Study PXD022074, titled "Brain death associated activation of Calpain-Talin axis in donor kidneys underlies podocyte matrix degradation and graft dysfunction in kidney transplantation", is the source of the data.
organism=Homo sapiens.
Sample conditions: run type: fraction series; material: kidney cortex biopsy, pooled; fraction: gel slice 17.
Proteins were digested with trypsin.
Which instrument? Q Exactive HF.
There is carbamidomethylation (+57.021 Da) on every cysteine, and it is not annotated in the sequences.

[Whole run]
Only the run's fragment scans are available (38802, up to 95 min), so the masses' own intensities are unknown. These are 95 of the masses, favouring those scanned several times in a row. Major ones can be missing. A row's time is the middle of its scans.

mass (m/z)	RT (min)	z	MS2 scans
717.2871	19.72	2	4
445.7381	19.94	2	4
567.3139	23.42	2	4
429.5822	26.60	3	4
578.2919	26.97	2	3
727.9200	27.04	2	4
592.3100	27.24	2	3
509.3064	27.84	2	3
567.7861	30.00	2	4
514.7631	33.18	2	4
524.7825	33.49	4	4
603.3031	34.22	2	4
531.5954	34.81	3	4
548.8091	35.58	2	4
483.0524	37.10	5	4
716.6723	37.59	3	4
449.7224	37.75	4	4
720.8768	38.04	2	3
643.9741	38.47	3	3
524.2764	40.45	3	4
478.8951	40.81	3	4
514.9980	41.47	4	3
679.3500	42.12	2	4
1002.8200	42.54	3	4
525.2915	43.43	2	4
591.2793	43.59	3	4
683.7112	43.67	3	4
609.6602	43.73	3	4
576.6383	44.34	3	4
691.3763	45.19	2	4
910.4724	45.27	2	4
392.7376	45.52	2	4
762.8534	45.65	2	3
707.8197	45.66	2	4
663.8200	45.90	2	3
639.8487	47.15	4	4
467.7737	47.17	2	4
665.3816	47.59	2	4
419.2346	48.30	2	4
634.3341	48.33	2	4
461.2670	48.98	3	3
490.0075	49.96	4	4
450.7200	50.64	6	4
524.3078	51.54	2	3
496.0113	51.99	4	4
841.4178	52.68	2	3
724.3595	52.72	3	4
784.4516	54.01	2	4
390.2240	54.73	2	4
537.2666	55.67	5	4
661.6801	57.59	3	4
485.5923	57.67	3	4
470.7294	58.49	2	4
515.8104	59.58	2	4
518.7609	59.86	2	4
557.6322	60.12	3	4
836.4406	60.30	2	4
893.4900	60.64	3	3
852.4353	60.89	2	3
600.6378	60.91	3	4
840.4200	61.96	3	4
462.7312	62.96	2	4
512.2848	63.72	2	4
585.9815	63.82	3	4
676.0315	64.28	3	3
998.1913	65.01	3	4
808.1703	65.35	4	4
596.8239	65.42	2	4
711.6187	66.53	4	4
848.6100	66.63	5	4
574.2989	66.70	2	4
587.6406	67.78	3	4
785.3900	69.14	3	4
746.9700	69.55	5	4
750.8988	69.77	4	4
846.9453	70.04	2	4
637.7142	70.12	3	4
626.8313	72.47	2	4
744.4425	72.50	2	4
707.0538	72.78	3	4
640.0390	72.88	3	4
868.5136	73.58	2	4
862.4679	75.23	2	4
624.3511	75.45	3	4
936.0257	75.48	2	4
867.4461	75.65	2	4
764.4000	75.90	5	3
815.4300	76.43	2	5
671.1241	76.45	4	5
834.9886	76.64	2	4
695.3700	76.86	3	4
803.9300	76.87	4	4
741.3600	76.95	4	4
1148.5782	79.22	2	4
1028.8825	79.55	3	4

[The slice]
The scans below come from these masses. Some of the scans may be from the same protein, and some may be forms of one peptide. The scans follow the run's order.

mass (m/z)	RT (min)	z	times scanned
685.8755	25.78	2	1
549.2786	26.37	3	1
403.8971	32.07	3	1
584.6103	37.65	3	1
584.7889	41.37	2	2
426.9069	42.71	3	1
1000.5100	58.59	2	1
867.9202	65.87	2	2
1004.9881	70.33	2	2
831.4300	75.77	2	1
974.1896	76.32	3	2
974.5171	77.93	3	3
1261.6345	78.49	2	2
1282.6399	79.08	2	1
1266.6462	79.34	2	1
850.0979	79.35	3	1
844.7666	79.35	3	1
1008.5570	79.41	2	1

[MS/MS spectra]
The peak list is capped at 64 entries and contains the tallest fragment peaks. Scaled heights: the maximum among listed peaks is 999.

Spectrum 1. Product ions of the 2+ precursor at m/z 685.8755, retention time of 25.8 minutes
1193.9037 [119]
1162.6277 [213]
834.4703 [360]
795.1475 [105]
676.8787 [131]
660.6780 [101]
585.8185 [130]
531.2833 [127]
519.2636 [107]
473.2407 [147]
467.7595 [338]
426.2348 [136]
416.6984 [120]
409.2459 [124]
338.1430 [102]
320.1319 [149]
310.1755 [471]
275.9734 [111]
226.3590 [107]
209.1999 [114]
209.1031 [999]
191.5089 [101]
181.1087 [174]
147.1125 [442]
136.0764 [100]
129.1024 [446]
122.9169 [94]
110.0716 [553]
Call: HAEKAPTNIVYK, 99%
From: Replication protein A 32 kDa subunit (RPA2, P15927)
Annotated peaks: 110.07 (imm(H)), 129.10 (y1-H2O), 136.08 (imm(Y)), 147.11 (y1), 181.11 (a2), 209.10 (b2), 310.18 (y2), 320.13 (b3-H2O), 338.14 (b3), 409.25 (y3), 416.70 (b8-NH3^2), 426.23 (int(EKAP)), 473.24 (b9-NH3^2), 519.26 (b5-H2O), 531.28 (b10^2), 676.88 (prec-H2O^2), 834.47 (y7), 1162.63 (y10)

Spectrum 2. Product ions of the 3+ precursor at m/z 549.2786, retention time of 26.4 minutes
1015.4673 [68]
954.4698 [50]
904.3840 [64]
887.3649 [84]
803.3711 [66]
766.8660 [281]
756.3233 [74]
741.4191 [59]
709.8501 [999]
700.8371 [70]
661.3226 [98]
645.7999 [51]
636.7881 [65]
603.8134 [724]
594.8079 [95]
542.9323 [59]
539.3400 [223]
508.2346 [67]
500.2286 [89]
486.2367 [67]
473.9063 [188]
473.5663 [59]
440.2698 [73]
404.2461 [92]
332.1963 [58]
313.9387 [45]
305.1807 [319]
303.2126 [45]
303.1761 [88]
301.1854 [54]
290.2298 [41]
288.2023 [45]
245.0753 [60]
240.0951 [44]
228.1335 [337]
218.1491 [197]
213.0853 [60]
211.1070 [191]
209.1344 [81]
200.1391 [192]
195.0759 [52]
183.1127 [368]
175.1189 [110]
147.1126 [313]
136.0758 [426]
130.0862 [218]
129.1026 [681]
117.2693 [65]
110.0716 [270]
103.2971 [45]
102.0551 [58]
Call: INPDEREEMKVSAK, 99%
From: Glutamate--cysteine ligase regulatory subunit (GCLM, P48507)
Annotated peaks: 102.06 (imm(E)), 129.10 (y1-H2O), 130.09 (y1-NH3), 147.11 (y1), 200.14 (a2), 211.11 (b2-NH3), 213.09 (int(PD)), 218.15 (y2), 228.13 (b2), 245.08 (int(DE)), 305.18 (y3), 332.20 (y6^2), 404.25 (y4), 473.57 (y12^3), 594.81 (y10-H2O^2), 603.81 (y10^2), 661.32 (y11^2), 700.84 (y12-H2O^2), 709.85 (y12^2), 766.87 (y13^2)

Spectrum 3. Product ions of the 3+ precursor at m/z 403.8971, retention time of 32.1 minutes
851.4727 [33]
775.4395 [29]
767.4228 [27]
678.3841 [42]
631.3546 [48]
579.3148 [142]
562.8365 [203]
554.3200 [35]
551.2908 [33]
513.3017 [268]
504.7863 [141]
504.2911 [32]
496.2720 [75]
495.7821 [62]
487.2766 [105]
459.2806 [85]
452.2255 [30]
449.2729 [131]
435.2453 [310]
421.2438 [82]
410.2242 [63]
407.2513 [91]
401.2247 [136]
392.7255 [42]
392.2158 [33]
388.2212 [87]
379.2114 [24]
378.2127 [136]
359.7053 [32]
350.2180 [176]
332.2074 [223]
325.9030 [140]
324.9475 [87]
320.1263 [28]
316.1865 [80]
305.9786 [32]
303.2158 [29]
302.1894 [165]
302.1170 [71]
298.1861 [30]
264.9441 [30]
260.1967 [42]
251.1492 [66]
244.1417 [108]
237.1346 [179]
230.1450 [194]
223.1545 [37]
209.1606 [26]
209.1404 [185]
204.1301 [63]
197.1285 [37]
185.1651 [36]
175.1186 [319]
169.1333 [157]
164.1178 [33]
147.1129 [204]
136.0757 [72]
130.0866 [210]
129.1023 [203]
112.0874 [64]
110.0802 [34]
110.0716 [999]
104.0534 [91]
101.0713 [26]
Call: [Acetyl]-RVHPVSTMIK, 85%; else something else, 15%
From: L-lactate dehydrogenase A chain (LDHA, P00338)
Annotated peaks: 104.05 (imm(M)), 110.07 (imm(H)), 112.09 (imm(R-NH3)), 129.10 (y1-H2O), 130.09 (y1-NH3), 147.11 (y1), 260.20 (y2), 298.19 (b2), 302.12 (int(STM-H2O)), 316.19 (b5^2), 320.13 (int(STM)), 359.71 (b6^2), 379.21 (y7-H2O^2), 388.22 (y7^2), 401.22 (b7-H2O^2), 407.25 (a3), 410.22 (b7^2), 435.25 (b3), 579.31 (y5), 678.38 (y6), 775.44 (y7)

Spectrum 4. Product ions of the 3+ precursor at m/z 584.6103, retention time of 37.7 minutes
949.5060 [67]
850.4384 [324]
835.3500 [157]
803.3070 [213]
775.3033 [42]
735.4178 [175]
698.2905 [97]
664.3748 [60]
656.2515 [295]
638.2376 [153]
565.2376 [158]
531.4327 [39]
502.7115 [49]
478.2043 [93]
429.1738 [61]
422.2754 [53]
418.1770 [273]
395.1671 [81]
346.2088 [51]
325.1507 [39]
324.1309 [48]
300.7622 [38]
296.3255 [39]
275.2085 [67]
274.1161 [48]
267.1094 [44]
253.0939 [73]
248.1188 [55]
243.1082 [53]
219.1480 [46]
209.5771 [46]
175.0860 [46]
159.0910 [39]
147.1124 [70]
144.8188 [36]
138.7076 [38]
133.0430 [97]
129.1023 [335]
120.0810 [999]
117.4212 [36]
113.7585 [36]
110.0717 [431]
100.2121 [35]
Call: HDAATCFVDAGNAFKK, 99%
From: Alpha-soluble NSF attachment protein (NAPA, P54920)
Annotated peaks: 110.07 (imm(H)), 120.08 (imm(F)), 129.10 (y1-H2O), 133.04 (imm(C(cam))), 147.11 (y1), 243.11 (int(AGN)), 253.09 (b2), 275.21 (y2), 324.13 (b3), 395.17 (b4), 422.28 (y3), 478.20 (b5-H2O), 638.24 (b6-H2O), 656.25 (b6), 664.37 (y6), 735.42 (y7), 803.31 (b7), 850.44 (y8), 949.51 (y9)

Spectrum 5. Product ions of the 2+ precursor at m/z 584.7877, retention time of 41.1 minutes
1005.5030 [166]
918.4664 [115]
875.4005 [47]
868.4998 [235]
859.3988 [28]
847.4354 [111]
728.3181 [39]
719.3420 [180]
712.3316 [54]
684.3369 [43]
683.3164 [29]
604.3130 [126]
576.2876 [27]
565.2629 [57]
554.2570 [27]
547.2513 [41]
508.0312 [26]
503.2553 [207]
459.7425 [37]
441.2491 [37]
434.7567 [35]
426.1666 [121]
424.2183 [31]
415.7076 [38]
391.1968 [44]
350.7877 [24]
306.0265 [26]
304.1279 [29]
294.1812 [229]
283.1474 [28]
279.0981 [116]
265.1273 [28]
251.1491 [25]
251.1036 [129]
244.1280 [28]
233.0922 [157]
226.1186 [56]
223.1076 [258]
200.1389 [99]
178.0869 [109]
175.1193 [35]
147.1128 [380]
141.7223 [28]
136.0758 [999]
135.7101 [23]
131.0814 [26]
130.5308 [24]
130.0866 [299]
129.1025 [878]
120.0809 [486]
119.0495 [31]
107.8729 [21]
Call: YSAKDYFFK, 99%
From: Alpha-soluble NSF attachment protein (NAPA, P54920) (or a close relative)
Annotated peaks: 120.08 (imm(F)), 129.10 (y1-H2O), 130.09 (y1-NH3), 136.08 (imm(Y)), 147.11 (y1), 200.14 (int(AK)), 223.11 (a2), 233.09 (b2-H2O), 244.13 (int(KD)), 251.10 (b2), 279.10 (int(DY)), 294.18 (y2), 304.13 (b3-H2O), 415.71 (y6-NH3^2), 424.22 (y6^2), 426.17 (int(DYF)), 441.25 (y3), 459.74 (y7^2), 503.26 (y8^2), 547.25 (b5-H2O), 554.26 (int(KDYF)), 565.26 (b5), 604.31 (y4), 719.34 (y5), 728.32 (b6), 847.44 (y6), 875.40 (b7), 918.47 (y7), 1005.50 (y8)

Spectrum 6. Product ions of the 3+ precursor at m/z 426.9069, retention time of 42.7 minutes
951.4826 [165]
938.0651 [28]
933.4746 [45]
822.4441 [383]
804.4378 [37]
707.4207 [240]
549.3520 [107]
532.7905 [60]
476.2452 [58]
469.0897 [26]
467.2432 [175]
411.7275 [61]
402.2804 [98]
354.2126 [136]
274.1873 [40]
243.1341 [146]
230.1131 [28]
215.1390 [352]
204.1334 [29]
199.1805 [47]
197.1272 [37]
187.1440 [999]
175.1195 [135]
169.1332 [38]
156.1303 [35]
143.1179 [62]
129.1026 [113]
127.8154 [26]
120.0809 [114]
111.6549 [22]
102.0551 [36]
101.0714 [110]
Call: TLLEDGTFKVR, 99%
From: NmrA-like family domain-containing protein 1 (NMRAL1, Q9HBL8)
Annotated peaks: 102.06 (imm(E)), 120.08 (imm(F)), 175.12 (y1), 187.14 (a2), 197.13 (b2-H2O), 215.14 (b2), 243.13 (int(LE)), 274.19 (y2), 354.21 (y6^2), 402.28 (y3), 411.73 (y7^2), 467.24 (y8-H2O^2), 476.25 (y8^2), 532.79 (y9^2), 549.35 (y4), 707.42 (y6), 804.44 (y7-H2O), 822.44 (y7), 933.47 (y8-H2O), 951.48 (y8)

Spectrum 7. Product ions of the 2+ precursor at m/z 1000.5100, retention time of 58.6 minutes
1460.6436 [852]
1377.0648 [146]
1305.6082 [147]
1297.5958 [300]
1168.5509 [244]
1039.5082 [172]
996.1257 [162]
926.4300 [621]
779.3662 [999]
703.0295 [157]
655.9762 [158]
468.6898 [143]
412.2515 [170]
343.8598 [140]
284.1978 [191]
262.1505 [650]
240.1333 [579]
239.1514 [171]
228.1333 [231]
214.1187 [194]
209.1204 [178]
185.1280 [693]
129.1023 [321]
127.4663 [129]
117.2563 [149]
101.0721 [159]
Call: LAVQKYEELFPAFSDSR, 99%
From: Alpha-soluble NSF attachment protein (NAPA, P54920)
Annotated peaks: 185.13 (b2), 228.13 (int(VQ)), 262.15 (y2), 284.20 (b3), 412.25 (b4), 779.37 (y7), 926.43 (y8), 1039.51 (y9), 1168.55 (y10), 1297.60 (y11), 1460.64 (y12)

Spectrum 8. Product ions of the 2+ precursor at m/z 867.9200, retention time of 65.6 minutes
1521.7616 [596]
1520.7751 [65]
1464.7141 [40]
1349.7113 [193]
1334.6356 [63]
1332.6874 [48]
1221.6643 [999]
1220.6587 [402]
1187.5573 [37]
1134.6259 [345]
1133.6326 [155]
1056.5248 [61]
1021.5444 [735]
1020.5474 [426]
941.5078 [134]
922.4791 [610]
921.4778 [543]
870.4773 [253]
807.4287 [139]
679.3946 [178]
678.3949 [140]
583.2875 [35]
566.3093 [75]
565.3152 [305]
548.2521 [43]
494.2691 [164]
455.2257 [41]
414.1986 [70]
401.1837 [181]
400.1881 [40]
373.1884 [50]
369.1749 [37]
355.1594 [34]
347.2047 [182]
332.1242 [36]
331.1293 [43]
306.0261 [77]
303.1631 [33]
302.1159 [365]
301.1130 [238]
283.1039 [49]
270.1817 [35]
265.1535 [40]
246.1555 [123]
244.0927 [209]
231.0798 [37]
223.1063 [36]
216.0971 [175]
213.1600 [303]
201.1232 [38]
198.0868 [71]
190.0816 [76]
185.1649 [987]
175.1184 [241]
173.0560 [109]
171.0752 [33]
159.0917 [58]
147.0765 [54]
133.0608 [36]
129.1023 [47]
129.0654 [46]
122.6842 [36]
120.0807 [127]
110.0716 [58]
Call: [Delta:H(2)C(2)]-M[Oxidation]GAVFMDAPVSGGVGAAR, 40%; else something else, 60%
From: 3-hydroxyisobutyrate dehydrogenase, mitochondrial (HIBADH, P31937), if the peptide is right
Annotated peaks: 120.08 (imm(F)), 175.12 (y1), 231.08 (b2), 246.16 (y2), 302.12 (b3), 373.19 (a4), 401.18 (b4), 548.25 (b5), 870.48 (y10), 941.51 (y11)

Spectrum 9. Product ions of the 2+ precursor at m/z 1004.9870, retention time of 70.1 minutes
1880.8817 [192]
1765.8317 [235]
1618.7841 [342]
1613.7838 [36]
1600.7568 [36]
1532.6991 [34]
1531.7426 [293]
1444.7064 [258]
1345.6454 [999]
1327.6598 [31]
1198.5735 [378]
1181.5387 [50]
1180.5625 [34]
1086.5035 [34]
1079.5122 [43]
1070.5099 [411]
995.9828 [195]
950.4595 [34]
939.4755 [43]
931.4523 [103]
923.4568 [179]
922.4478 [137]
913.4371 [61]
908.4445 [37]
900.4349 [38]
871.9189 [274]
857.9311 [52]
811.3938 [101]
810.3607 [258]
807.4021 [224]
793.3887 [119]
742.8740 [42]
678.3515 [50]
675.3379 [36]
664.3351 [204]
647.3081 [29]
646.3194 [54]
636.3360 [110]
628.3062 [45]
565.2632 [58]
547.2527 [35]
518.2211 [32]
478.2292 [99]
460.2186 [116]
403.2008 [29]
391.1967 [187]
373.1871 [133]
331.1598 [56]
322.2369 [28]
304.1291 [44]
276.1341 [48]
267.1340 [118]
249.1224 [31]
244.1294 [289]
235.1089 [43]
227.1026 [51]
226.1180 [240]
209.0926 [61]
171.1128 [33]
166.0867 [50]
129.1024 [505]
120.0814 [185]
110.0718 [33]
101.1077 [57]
Call: KDFSSVFQFLREEETF, 99%
From: 3-hydroxyisobutyrate dehydrogenase, mitochondrial (HIBADH, P31937)
Annotated peaks: 101.11 (a1), 120.08 (imm(F)), 166.09 (y1), 226.12 (b2-H2O), 227.10 (b2-NH3), 235.11 (int(FS)), 244.13 (b2), 249.12 (y2-H2O), 267.13 (y2), 276.13 (int(FQ)), 373.19 (b3-H2O), 391.20 (b3), 460.22 (b4-H2O), 478.23 (b4), 547.25 (b5-H2O), 565.26 (b5), 636.34 (a6), 646.32 (b6-H2O), 647.31 (b6-NH3), 664.34 (b6), 678.35 (b11^2), 742.87 (b12^2), 793.39 (b7-H2O), 807.40 (b13^2), 810.36 (y6), 811.39 (b7), 871.92 (b14^2), 913.44 (b15-H2O^2), 922.45 (b15^2), 923.46 (y7), 995.98 (prec-H2O^2), 1070.51 (y8), 1180.56 (y9-H2O), 1181.54 (y9-NH3), 1198.57 (y9), 1345.65 (y10), 1444.71 (y11), 1531.74 (y12), 1600.76 (y13-H2O), 1613.78 (b13), 1618.78 (y13), 1765.83 (y14), 1880.88 (y15)

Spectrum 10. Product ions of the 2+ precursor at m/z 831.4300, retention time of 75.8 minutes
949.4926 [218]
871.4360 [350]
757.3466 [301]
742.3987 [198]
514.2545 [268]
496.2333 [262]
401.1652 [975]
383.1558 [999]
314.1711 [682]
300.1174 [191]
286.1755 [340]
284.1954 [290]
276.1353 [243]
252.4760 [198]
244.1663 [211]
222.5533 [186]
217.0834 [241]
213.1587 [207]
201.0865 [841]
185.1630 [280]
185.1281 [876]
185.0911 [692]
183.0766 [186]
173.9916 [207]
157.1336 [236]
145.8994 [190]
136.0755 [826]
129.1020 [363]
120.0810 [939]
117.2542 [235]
Call: [Delta:H(2)C(2)]-SADTLWGIQKELQF, 40%; else something else, 60%
From: L-lactate dehydrogenase A chain (LDHA, P00338), if the peptide is right
Annotated peaks: 120.08 (imm(F)), 185.09 (b2), 276.14 (y2-H2O), 300.12 (b3), 383.16 (b4-H2O), 401.17 (b4), 496.23 (b5-H2O), 757.35 (b7)

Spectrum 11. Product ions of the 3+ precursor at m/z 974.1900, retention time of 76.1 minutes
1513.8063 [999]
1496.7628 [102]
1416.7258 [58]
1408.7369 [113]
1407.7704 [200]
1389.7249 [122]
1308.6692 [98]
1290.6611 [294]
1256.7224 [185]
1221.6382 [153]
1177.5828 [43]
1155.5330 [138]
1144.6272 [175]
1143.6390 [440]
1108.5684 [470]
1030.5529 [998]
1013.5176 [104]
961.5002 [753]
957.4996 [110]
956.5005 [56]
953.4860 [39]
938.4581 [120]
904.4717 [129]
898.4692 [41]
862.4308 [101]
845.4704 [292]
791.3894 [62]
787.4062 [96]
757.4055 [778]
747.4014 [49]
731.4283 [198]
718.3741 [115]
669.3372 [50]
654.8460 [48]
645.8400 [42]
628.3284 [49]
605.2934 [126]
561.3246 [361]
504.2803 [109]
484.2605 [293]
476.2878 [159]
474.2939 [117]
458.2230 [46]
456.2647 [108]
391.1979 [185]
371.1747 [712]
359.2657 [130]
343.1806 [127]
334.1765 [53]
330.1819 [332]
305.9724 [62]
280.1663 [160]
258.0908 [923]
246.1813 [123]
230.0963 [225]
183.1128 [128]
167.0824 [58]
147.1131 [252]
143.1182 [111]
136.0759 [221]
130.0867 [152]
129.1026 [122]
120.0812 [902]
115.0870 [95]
Call: GLYGIKDDVFLSVPCILGQNGISDLVK, 99%
From: L-lactate dehydrogenase A chain (LDHA, P00338)
Annotated peaks: 120.08 (imm(F)), 129.10 (y1-H2O), 130.09 (y1-NH3), 136.08 (imm(Y)), 143.12 (a2), 147.11 (y1), 230.10 (int(PC-CO)), 246.18 (y2), 258.09 (int(PC)), 334.18 (b3), 359.27 (y3), 371.17 (int(PCI)), 391.20 (b4), 458.22 (int(KDDV)), 474.29 (y4), 476.29 (a5), 484.26 (int(PCIL)), 504.28 (b5), 561.32 (y5), 645.84 (b12-H2O^2), 654.85 (b12^2), 669.34 (int(PCILGQ)), 731.43 (y7), 747.40 (b7), 757.41 (y14^2), 845.47 (y8), 862.43 (b8), 956.50 (y9-NH3), 961.50 (b9), 1013.52 (y10-NH3), 1030.55 (y10), 1108.57 (b10), 1143.64 (y11), 1256.72 (y12), 1513.81 (y14)

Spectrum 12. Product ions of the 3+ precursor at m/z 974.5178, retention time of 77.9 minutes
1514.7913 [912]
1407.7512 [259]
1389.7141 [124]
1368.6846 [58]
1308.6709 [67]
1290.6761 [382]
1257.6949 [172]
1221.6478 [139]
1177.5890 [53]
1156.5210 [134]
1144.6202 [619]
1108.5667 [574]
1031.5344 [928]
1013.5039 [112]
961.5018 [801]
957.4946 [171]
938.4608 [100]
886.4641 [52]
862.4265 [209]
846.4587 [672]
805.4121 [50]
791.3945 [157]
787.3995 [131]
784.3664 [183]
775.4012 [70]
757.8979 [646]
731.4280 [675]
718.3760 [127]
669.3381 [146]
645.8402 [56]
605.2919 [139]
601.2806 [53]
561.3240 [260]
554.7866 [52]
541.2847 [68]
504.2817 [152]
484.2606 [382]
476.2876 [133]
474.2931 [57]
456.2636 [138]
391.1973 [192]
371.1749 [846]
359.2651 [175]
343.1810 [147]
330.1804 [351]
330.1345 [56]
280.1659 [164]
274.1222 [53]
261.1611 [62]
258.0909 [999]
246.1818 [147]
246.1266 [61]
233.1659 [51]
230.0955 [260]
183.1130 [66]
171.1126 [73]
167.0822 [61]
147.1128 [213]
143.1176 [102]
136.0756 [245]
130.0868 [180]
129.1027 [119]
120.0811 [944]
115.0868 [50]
Relative to scan 11, the neutral mass is about 0.98 Da heavier. The peaks in common include that scan's b9, b10, y1, y2, y3, y4, y5 and y7. Moved by the same mass: scan 11's y8 to 846.46, y10 to 1031.53, y11 to 1144.62, y12 to 1257.69, y14 to 1514.79.
Call: GLYGIKDDVFLSVPCILGQN[Deamidated]GISDLVK, 99%
From: L-lactate dehydrogenase A chain (LDHA, P00338)
Annotated peaks: 120.08 (imm(F)), 129.10 (y1-H2O), 130.09 (y1-NH3), 136.08 (imm(Y)), 143.12 (a2), 147.11 (y1), 171.11 (b2), 230.10 (int(PC-CO)), 233.17 (int(FL-CO)), 246.13 (int(CI-CO)), 246.18 (y2), 258.09 (int(PC)), 261.16 (int(FL)), 274.12 (int(CI)), 359.27 (y3), 371.17 (int(PCI)), 391.20 (b4), 474.29 (y4), 476.29 (a5), 484.26 (int(PCIL)), 504.28 (b5), 554.79 (b10^2), 561.32 (y5), 645.84 (b12-H2O^2), 669.34 (int(PCILGQ)), 731.43 (y7), 757.90 (y14^2), 846.46 (y8), 862.43 (b8), 957.49 (y9-NH3), 961.50 (b9), 1031.53 (y10), 1108.57 (b10), 1144.62 (y11), 1221.65 (b11), 1257.69 (y12), 1290.68 (b12-H2O), 1308.67 (b12), 1407.75 (b13), 1514.79 (y14)

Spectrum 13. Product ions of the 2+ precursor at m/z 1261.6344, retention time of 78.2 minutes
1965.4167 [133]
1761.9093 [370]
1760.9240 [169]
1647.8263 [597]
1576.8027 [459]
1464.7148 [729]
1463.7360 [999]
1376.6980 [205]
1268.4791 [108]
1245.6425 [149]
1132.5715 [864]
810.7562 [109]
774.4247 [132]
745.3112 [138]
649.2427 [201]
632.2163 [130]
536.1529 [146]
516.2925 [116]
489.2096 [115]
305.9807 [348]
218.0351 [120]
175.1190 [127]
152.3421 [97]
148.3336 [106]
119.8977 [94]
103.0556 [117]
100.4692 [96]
Call: ICNNM[Oxidation]LLAISMIGTAEAMNLGIR, 90%
From: 3-hydroxyisobutyrate dehydrogenase, mitochondrial (HIBADH, P31937)
Annotated peaks: 175.12 (y1), 489.21 (int(NNM[Oxidation]L)), 536.15 (int(CNNM[Oxidation])), 632.22 (b5-NH3), 649.24 (b5), 745.31 (b6-NH3), 774.42 (y7), 1132.57 (y11), 1245.64 (y12), 1376.70 (y13), 1463.74 (y14), 1576.80 (y15), 1647.83 (y16), 1760.92 (y17)

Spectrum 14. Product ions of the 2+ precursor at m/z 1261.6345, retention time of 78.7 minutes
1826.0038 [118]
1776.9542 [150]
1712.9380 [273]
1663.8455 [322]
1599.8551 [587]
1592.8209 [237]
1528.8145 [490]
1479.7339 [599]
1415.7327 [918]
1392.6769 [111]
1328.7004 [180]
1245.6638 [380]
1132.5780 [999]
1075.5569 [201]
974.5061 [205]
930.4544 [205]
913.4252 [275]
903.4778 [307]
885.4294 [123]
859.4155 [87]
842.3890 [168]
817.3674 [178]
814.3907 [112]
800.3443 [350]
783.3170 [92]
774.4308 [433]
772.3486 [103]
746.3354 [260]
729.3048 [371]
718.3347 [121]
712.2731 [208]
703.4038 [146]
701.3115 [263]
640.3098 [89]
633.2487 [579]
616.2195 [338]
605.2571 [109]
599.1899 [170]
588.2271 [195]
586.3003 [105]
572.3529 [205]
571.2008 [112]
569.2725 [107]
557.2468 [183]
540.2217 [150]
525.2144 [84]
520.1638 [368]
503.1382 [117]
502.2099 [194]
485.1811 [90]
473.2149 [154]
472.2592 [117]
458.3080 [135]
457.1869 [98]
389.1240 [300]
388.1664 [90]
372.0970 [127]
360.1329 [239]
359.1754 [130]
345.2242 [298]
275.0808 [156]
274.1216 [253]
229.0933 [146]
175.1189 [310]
The same precursor as scan 13. A modification may sit on another residue here, which would move the fragments between the two sites. The peaks in common include that scan's y1, y7, y11 and y12.
Call: ICNNMLLAISM[Oxidation]IGTAEAMNLGIR, 99%
From: 3-hydroxyisobutyrate dehydrogenase, mitochondrial (HIBADH, P31937)
Annotated peaks: 175.12 (y1), 229.09 (int(NN)), 274.12 (b2), 275.08 (int(CN)), 345.22 (y3), 359.18 (int(NML)), 360.13 (int(NNM)), 388.17 (b3), 389.12 (int(CNN)), 458.31 (y4), 472.26 (int(NMLL)), 473.21 (int(NNML)), 485.18 (b4-NH3), 502.21 (b4), 520.16 (int(CNNM)), 572.35 (y5), 605.26 (a5), 616.22 (b5-NH3), 633.25 (b5), 718.33 (a6), 729.30 (b6-NH3), 746.34 (b6), 774.43 (y7), 842.39 (b7-NH3), 859.42 (b7), 903.48 (y8), 913.43 (b8-NH3), 930.45 (b8), 974.51 (y9), 1075.56 (y10), 1132.58 (y11), 1245.66 (y12), 1328.70 (y13-CH4SO), 1415.73 (y14-CH4SO), 1479.73 (y14), 1528.81 (y15-CH4SO), 1592.82 (y15), 1599.86 (y16-CH4SO), 1663.85 (y16), 1712.94 (y17-CH4SO), 1776.95 (y17)

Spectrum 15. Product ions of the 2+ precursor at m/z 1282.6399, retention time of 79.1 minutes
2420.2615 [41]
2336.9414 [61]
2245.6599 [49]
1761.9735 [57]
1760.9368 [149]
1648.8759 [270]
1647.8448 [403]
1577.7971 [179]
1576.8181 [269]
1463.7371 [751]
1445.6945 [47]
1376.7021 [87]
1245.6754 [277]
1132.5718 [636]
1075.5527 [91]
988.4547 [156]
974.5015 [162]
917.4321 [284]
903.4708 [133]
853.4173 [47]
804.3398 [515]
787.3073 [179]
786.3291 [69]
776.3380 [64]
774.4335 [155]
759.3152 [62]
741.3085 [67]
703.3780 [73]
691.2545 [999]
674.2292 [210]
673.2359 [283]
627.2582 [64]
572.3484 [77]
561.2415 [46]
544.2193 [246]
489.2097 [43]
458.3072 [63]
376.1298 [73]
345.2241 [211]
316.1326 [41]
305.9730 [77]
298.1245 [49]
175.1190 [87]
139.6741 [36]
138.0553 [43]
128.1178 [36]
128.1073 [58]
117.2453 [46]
Against scan 14, the neutral mass is about 42.01 Da heavier. Shared peaks include scan 14's y4, y5, y7, y8, y9, y10, y11 and y12. Moved by the same mass: that scan's b2 to 316.13, b4 to 544.22.
Call: [Acetyl]-ICNNM[Oxidation]LLAISMIGTAEAMNLGIR, 90%
From: 3-hydroxyisobutyrate dehydrogenase, mitochondrial (HIBADH, P31937)
Annotated peaks: 128.11 (a1), 175.12 (y1), 298.12 (b2-H2O), 316.13 (b2), 345.22 (y3), 376.13 (int(NNM[Oxidation])), 458.31 (y4), 489.21 (int(NNM[Oxidation]L)), 544.22 (b4), 572.35 (y5), 627.26 (b5-CH4SO), 673.24 (b5-H2O), 674.23 (b5-NH3), 691.25 (b5), 774.43 (y7), 776.34 (a6), 786.33 (b6-H2O), 787.31 (b6-NH3), 804.34 (b6), 853.42 (b7-CH4SO), 903.47 (y8), 917.43 (b7), 974.50 (y9), 988.45 (b8), 1075.55 (y10), 1132.57 (y11), 1245.68 (y12), 1376.70 (y13), 1463.74 (y14), 1576.82 (y15), 1647.84 (y16), 1760.94 (y17)

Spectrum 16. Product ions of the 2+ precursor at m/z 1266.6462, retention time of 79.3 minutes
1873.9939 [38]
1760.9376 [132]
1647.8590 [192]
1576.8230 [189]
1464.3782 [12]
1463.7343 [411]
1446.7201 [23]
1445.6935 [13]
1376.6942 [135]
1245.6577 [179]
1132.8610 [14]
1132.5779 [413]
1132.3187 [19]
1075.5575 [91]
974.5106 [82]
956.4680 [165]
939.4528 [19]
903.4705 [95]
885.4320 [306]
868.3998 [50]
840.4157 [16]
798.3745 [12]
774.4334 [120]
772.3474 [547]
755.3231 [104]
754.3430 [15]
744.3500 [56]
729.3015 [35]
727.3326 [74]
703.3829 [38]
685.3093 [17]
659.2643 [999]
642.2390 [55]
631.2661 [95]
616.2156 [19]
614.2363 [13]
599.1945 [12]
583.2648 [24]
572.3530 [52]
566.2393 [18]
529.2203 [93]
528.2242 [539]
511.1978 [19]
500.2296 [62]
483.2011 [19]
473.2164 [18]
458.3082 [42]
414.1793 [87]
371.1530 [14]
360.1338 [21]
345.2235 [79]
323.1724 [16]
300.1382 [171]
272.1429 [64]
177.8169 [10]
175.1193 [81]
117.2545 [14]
Against scan 14, this peptide measures about 10.02 Da heavier. Recurring here: scan 14's y4, y5, y7, y8, y9, y10, y11 and y12.
Call: [Delta:H(2)C(2)]-ICNNMLLAISMIGTAEAMNLGIR, 85%; else something else, 15%
From: 3-hydroxyisobutyrate dehydrogenase, mitochondrial (HIBADH, P31937)
Annotated peaks: 175.12 (y1), 272.14 (a2), 300.14 (b2), 345.22 (y3), 360.13 (int(NNM)), 414.18 (b3), 458.31 (y4), 473.22 (int(NNML)), 500.23 (a4), 511.20 (b4-NH3), 528.22 (b4), 572.35 (y5), 631.27 (a5), 642.24 (b5-NH3), 659.26 (b5), 703.38 (y6), 744.35 (a6), 754.34 (b6-H2O), 755.32 (b6-NH3), 772.35 (b6), 774.43 (y7), 868.40 (b7-NH3), 885.43 (b7), 903.47 (y8), 939.45 (b8-NH3), 956.47 (b8), 974.51 (y9), 1075.56 (y10), 1132.58 (y11), 1245.66 (y12), 1376.69 (y13), 1446.72 (y14-NH3), 1463.73 (y14), 1576.82 (y15), 1647.86 (y16), 1760.94 (y17)

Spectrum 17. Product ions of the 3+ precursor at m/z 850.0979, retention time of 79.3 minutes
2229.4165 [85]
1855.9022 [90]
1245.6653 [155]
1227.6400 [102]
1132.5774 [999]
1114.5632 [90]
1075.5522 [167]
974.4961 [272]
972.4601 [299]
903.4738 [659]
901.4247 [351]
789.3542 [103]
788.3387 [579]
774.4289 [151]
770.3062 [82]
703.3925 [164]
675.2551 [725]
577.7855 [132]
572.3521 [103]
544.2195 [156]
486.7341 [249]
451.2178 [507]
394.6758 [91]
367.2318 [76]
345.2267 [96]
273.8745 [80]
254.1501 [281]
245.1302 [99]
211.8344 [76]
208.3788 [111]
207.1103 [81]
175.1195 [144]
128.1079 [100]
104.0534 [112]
Against scan 15, this peptide measures about 15.99 Da lighter. Recurring here: that scan's y3, y5, y7, y8, y9, y10, y11 and y12. Moved by the same mass: that scan's b5 to 675.26, b6 to 788.34, b7 to 901.42, b8 to 972.46.
Call: [Acetyl]-ICNNMLLAISMIGTAEAMNLGIR, 85%; else something else, 15%
From: 3-hydroxyisobutyrate dehydrogenase, mitochondrial (HIBADH, P31937)
Annotated peaks: 104.05 (imm(M)), 128.11 (a1), 175.12 (y1), 245.13 (int(ML)), 345.23 (y3), 544.22 (b4), 572.35 (y5), 675.26 (b5), 703.39 (y6), 774.43 (y7), 788.34 (b6), 901.42 (b7), 903.47 (y8), 972.46 (b8), 974.50 (y9), 1075.55 (y10), 1114.56 (y11-H2O), 1132.58 (y11), 1227.64 (y12-H2O), 1245.67 (y12)

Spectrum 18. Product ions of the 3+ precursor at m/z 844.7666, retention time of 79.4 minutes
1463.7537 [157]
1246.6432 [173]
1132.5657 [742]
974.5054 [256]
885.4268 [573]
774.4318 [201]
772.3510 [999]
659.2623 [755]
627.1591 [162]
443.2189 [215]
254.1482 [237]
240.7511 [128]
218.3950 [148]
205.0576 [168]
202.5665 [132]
Call: [Delta:H(2)C(2)]-ICNNMLLAISMIGTAEAMNLGIR, 40%; else something else, 60%
From: 3-hydroxyisobutyrate dehydrogenase, mitochondrial (HIBADH, P31937), if the peptide is right
Annotated peaks: 659.26 (b5), 772.35 (b6), 774.43 (y7), 885.43 (b7), 974.51 (y9), 1132.57 (y11), 1463.75 (y14)

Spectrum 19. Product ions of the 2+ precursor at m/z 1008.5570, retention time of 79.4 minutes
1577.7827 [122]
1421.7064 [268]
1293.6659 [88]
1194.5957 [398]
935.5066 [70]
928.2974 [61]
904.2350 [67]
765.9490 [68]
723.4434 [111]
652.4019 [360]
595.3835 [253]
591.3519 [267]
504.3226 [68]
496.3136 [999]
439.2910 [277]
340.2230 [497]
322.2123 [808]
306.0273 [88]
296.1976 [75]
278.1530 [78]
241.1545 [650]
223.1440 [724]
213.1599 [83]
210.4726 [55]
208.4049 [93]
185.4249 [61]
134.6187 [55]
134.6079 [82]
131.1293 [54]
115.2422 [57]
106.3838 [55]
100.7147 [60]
Call: [Delta:H(2)C(2)]-ITVVGVGAVGMACAISILMK, 90%
From: L-lactate dehydrogenase A chain (LDHA, P00338)
Annotated peaks: 213.16 (a2), 223.14 (b2-H2O), 241.15 (b2), 278.15 (y2), 322.21 (b3-H2O), 340.22 (b3), 439.29 (b4), 496.31 (b5), 504.32 (y4), 591.35 (y5), 595.38 (b6), 652.40 (b7), 723.44 (b8), 935.51 (y8), 1194.60 (y11), 1293.67 (y12)

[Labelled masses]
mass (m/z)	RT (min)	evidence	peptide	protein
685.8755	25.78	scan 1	HAEKAPTNIVYK	RPA2
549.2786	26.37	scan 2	INPDEREEMKVSAK	GCLM
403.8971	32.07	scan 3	[Acetyl]-RVHPVSTMIK	LDHA
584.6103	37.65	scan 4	HDAATCFVDAGNAFKK	NAPA
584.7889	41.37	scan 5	YSAKDYFFK	NAPA (or a close relative)
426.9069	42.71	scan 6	TLLEDGTFKVR	NMRAL1
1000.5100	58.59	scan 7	LAVQKYEELFPAFSDSR	NAPA
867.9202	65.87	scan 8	[Delta:H(2)C(2)]-M[Oxidation]GAVFMDAPVSGGVGAAR (only a guess)	HIBADH, if the peptide is right
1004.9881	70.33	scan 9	KDFSSVFQFLREEETF	HIBADH
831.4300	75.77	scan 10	[Delta:H(2)C(2)]-SADTLWGIQKELQF (only a guess)	LDHA, if the peptide is right
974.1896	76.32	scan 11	GLYGIKDDVFLSVPCILGQNGISDLVK	LDHA
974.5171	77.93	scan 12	GLYGIKDDVFLSVPCILGQN[Deamidated]GISDLVK	LDHA
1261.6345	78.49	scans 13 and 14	ICNNMLLAISM[Oxidation]IGTAEAMNLGIR	HIBADH
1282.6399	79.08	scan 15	[Acetyl]-ICNNM[Oxidation]LLAISMIGTAEAMNLGIR	HIBADH
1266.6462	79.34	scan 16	[Delta:H(2)C(2)]-ICNNMLLAISMIGTAEAMNLGIR	HIBADH
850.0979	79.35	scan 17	[Acetyl]-ICNNMLLAISMIGTAEAMNLGIR	HIBADH
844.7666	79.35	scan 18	[Delta:H(2)C(2)]-ICNNMLLAISMIGTAEAMNLGIR (only a guess)	HIBADH, if the peptide is right
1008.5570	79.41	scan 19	[Delta:H(2)C(2)]-ITVVGVGAVGMACAISILMK	LDHA

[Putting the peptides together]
- Scans 3, 11, 12 and 19: 3 peptides of L-lactate dehydrogenase A chain (LDHA, P00338). These scans cover residues 23-42 and 269-305 of its 332 residues. Scan 10 may belong here too.
- Scans 4, 5 and 7: 3 peptides of Alpha-soluble NSF attachment protein (NAPA, P54920). These scans cover residues 79-94, 200-208 and 223-239 of its 295 residues. 1 of the peptides could also come from a close relative.
- Scans 9, 13, 14, 15, 16 and 17: 2 peptides of 3-hydroxyisobutyrate dehydrogenase, mitochondrial (HIBADH, P31937). These scans cover residues 210-232 and 321-336 of its 336 residues. Scans 8 and 18 may belong here too.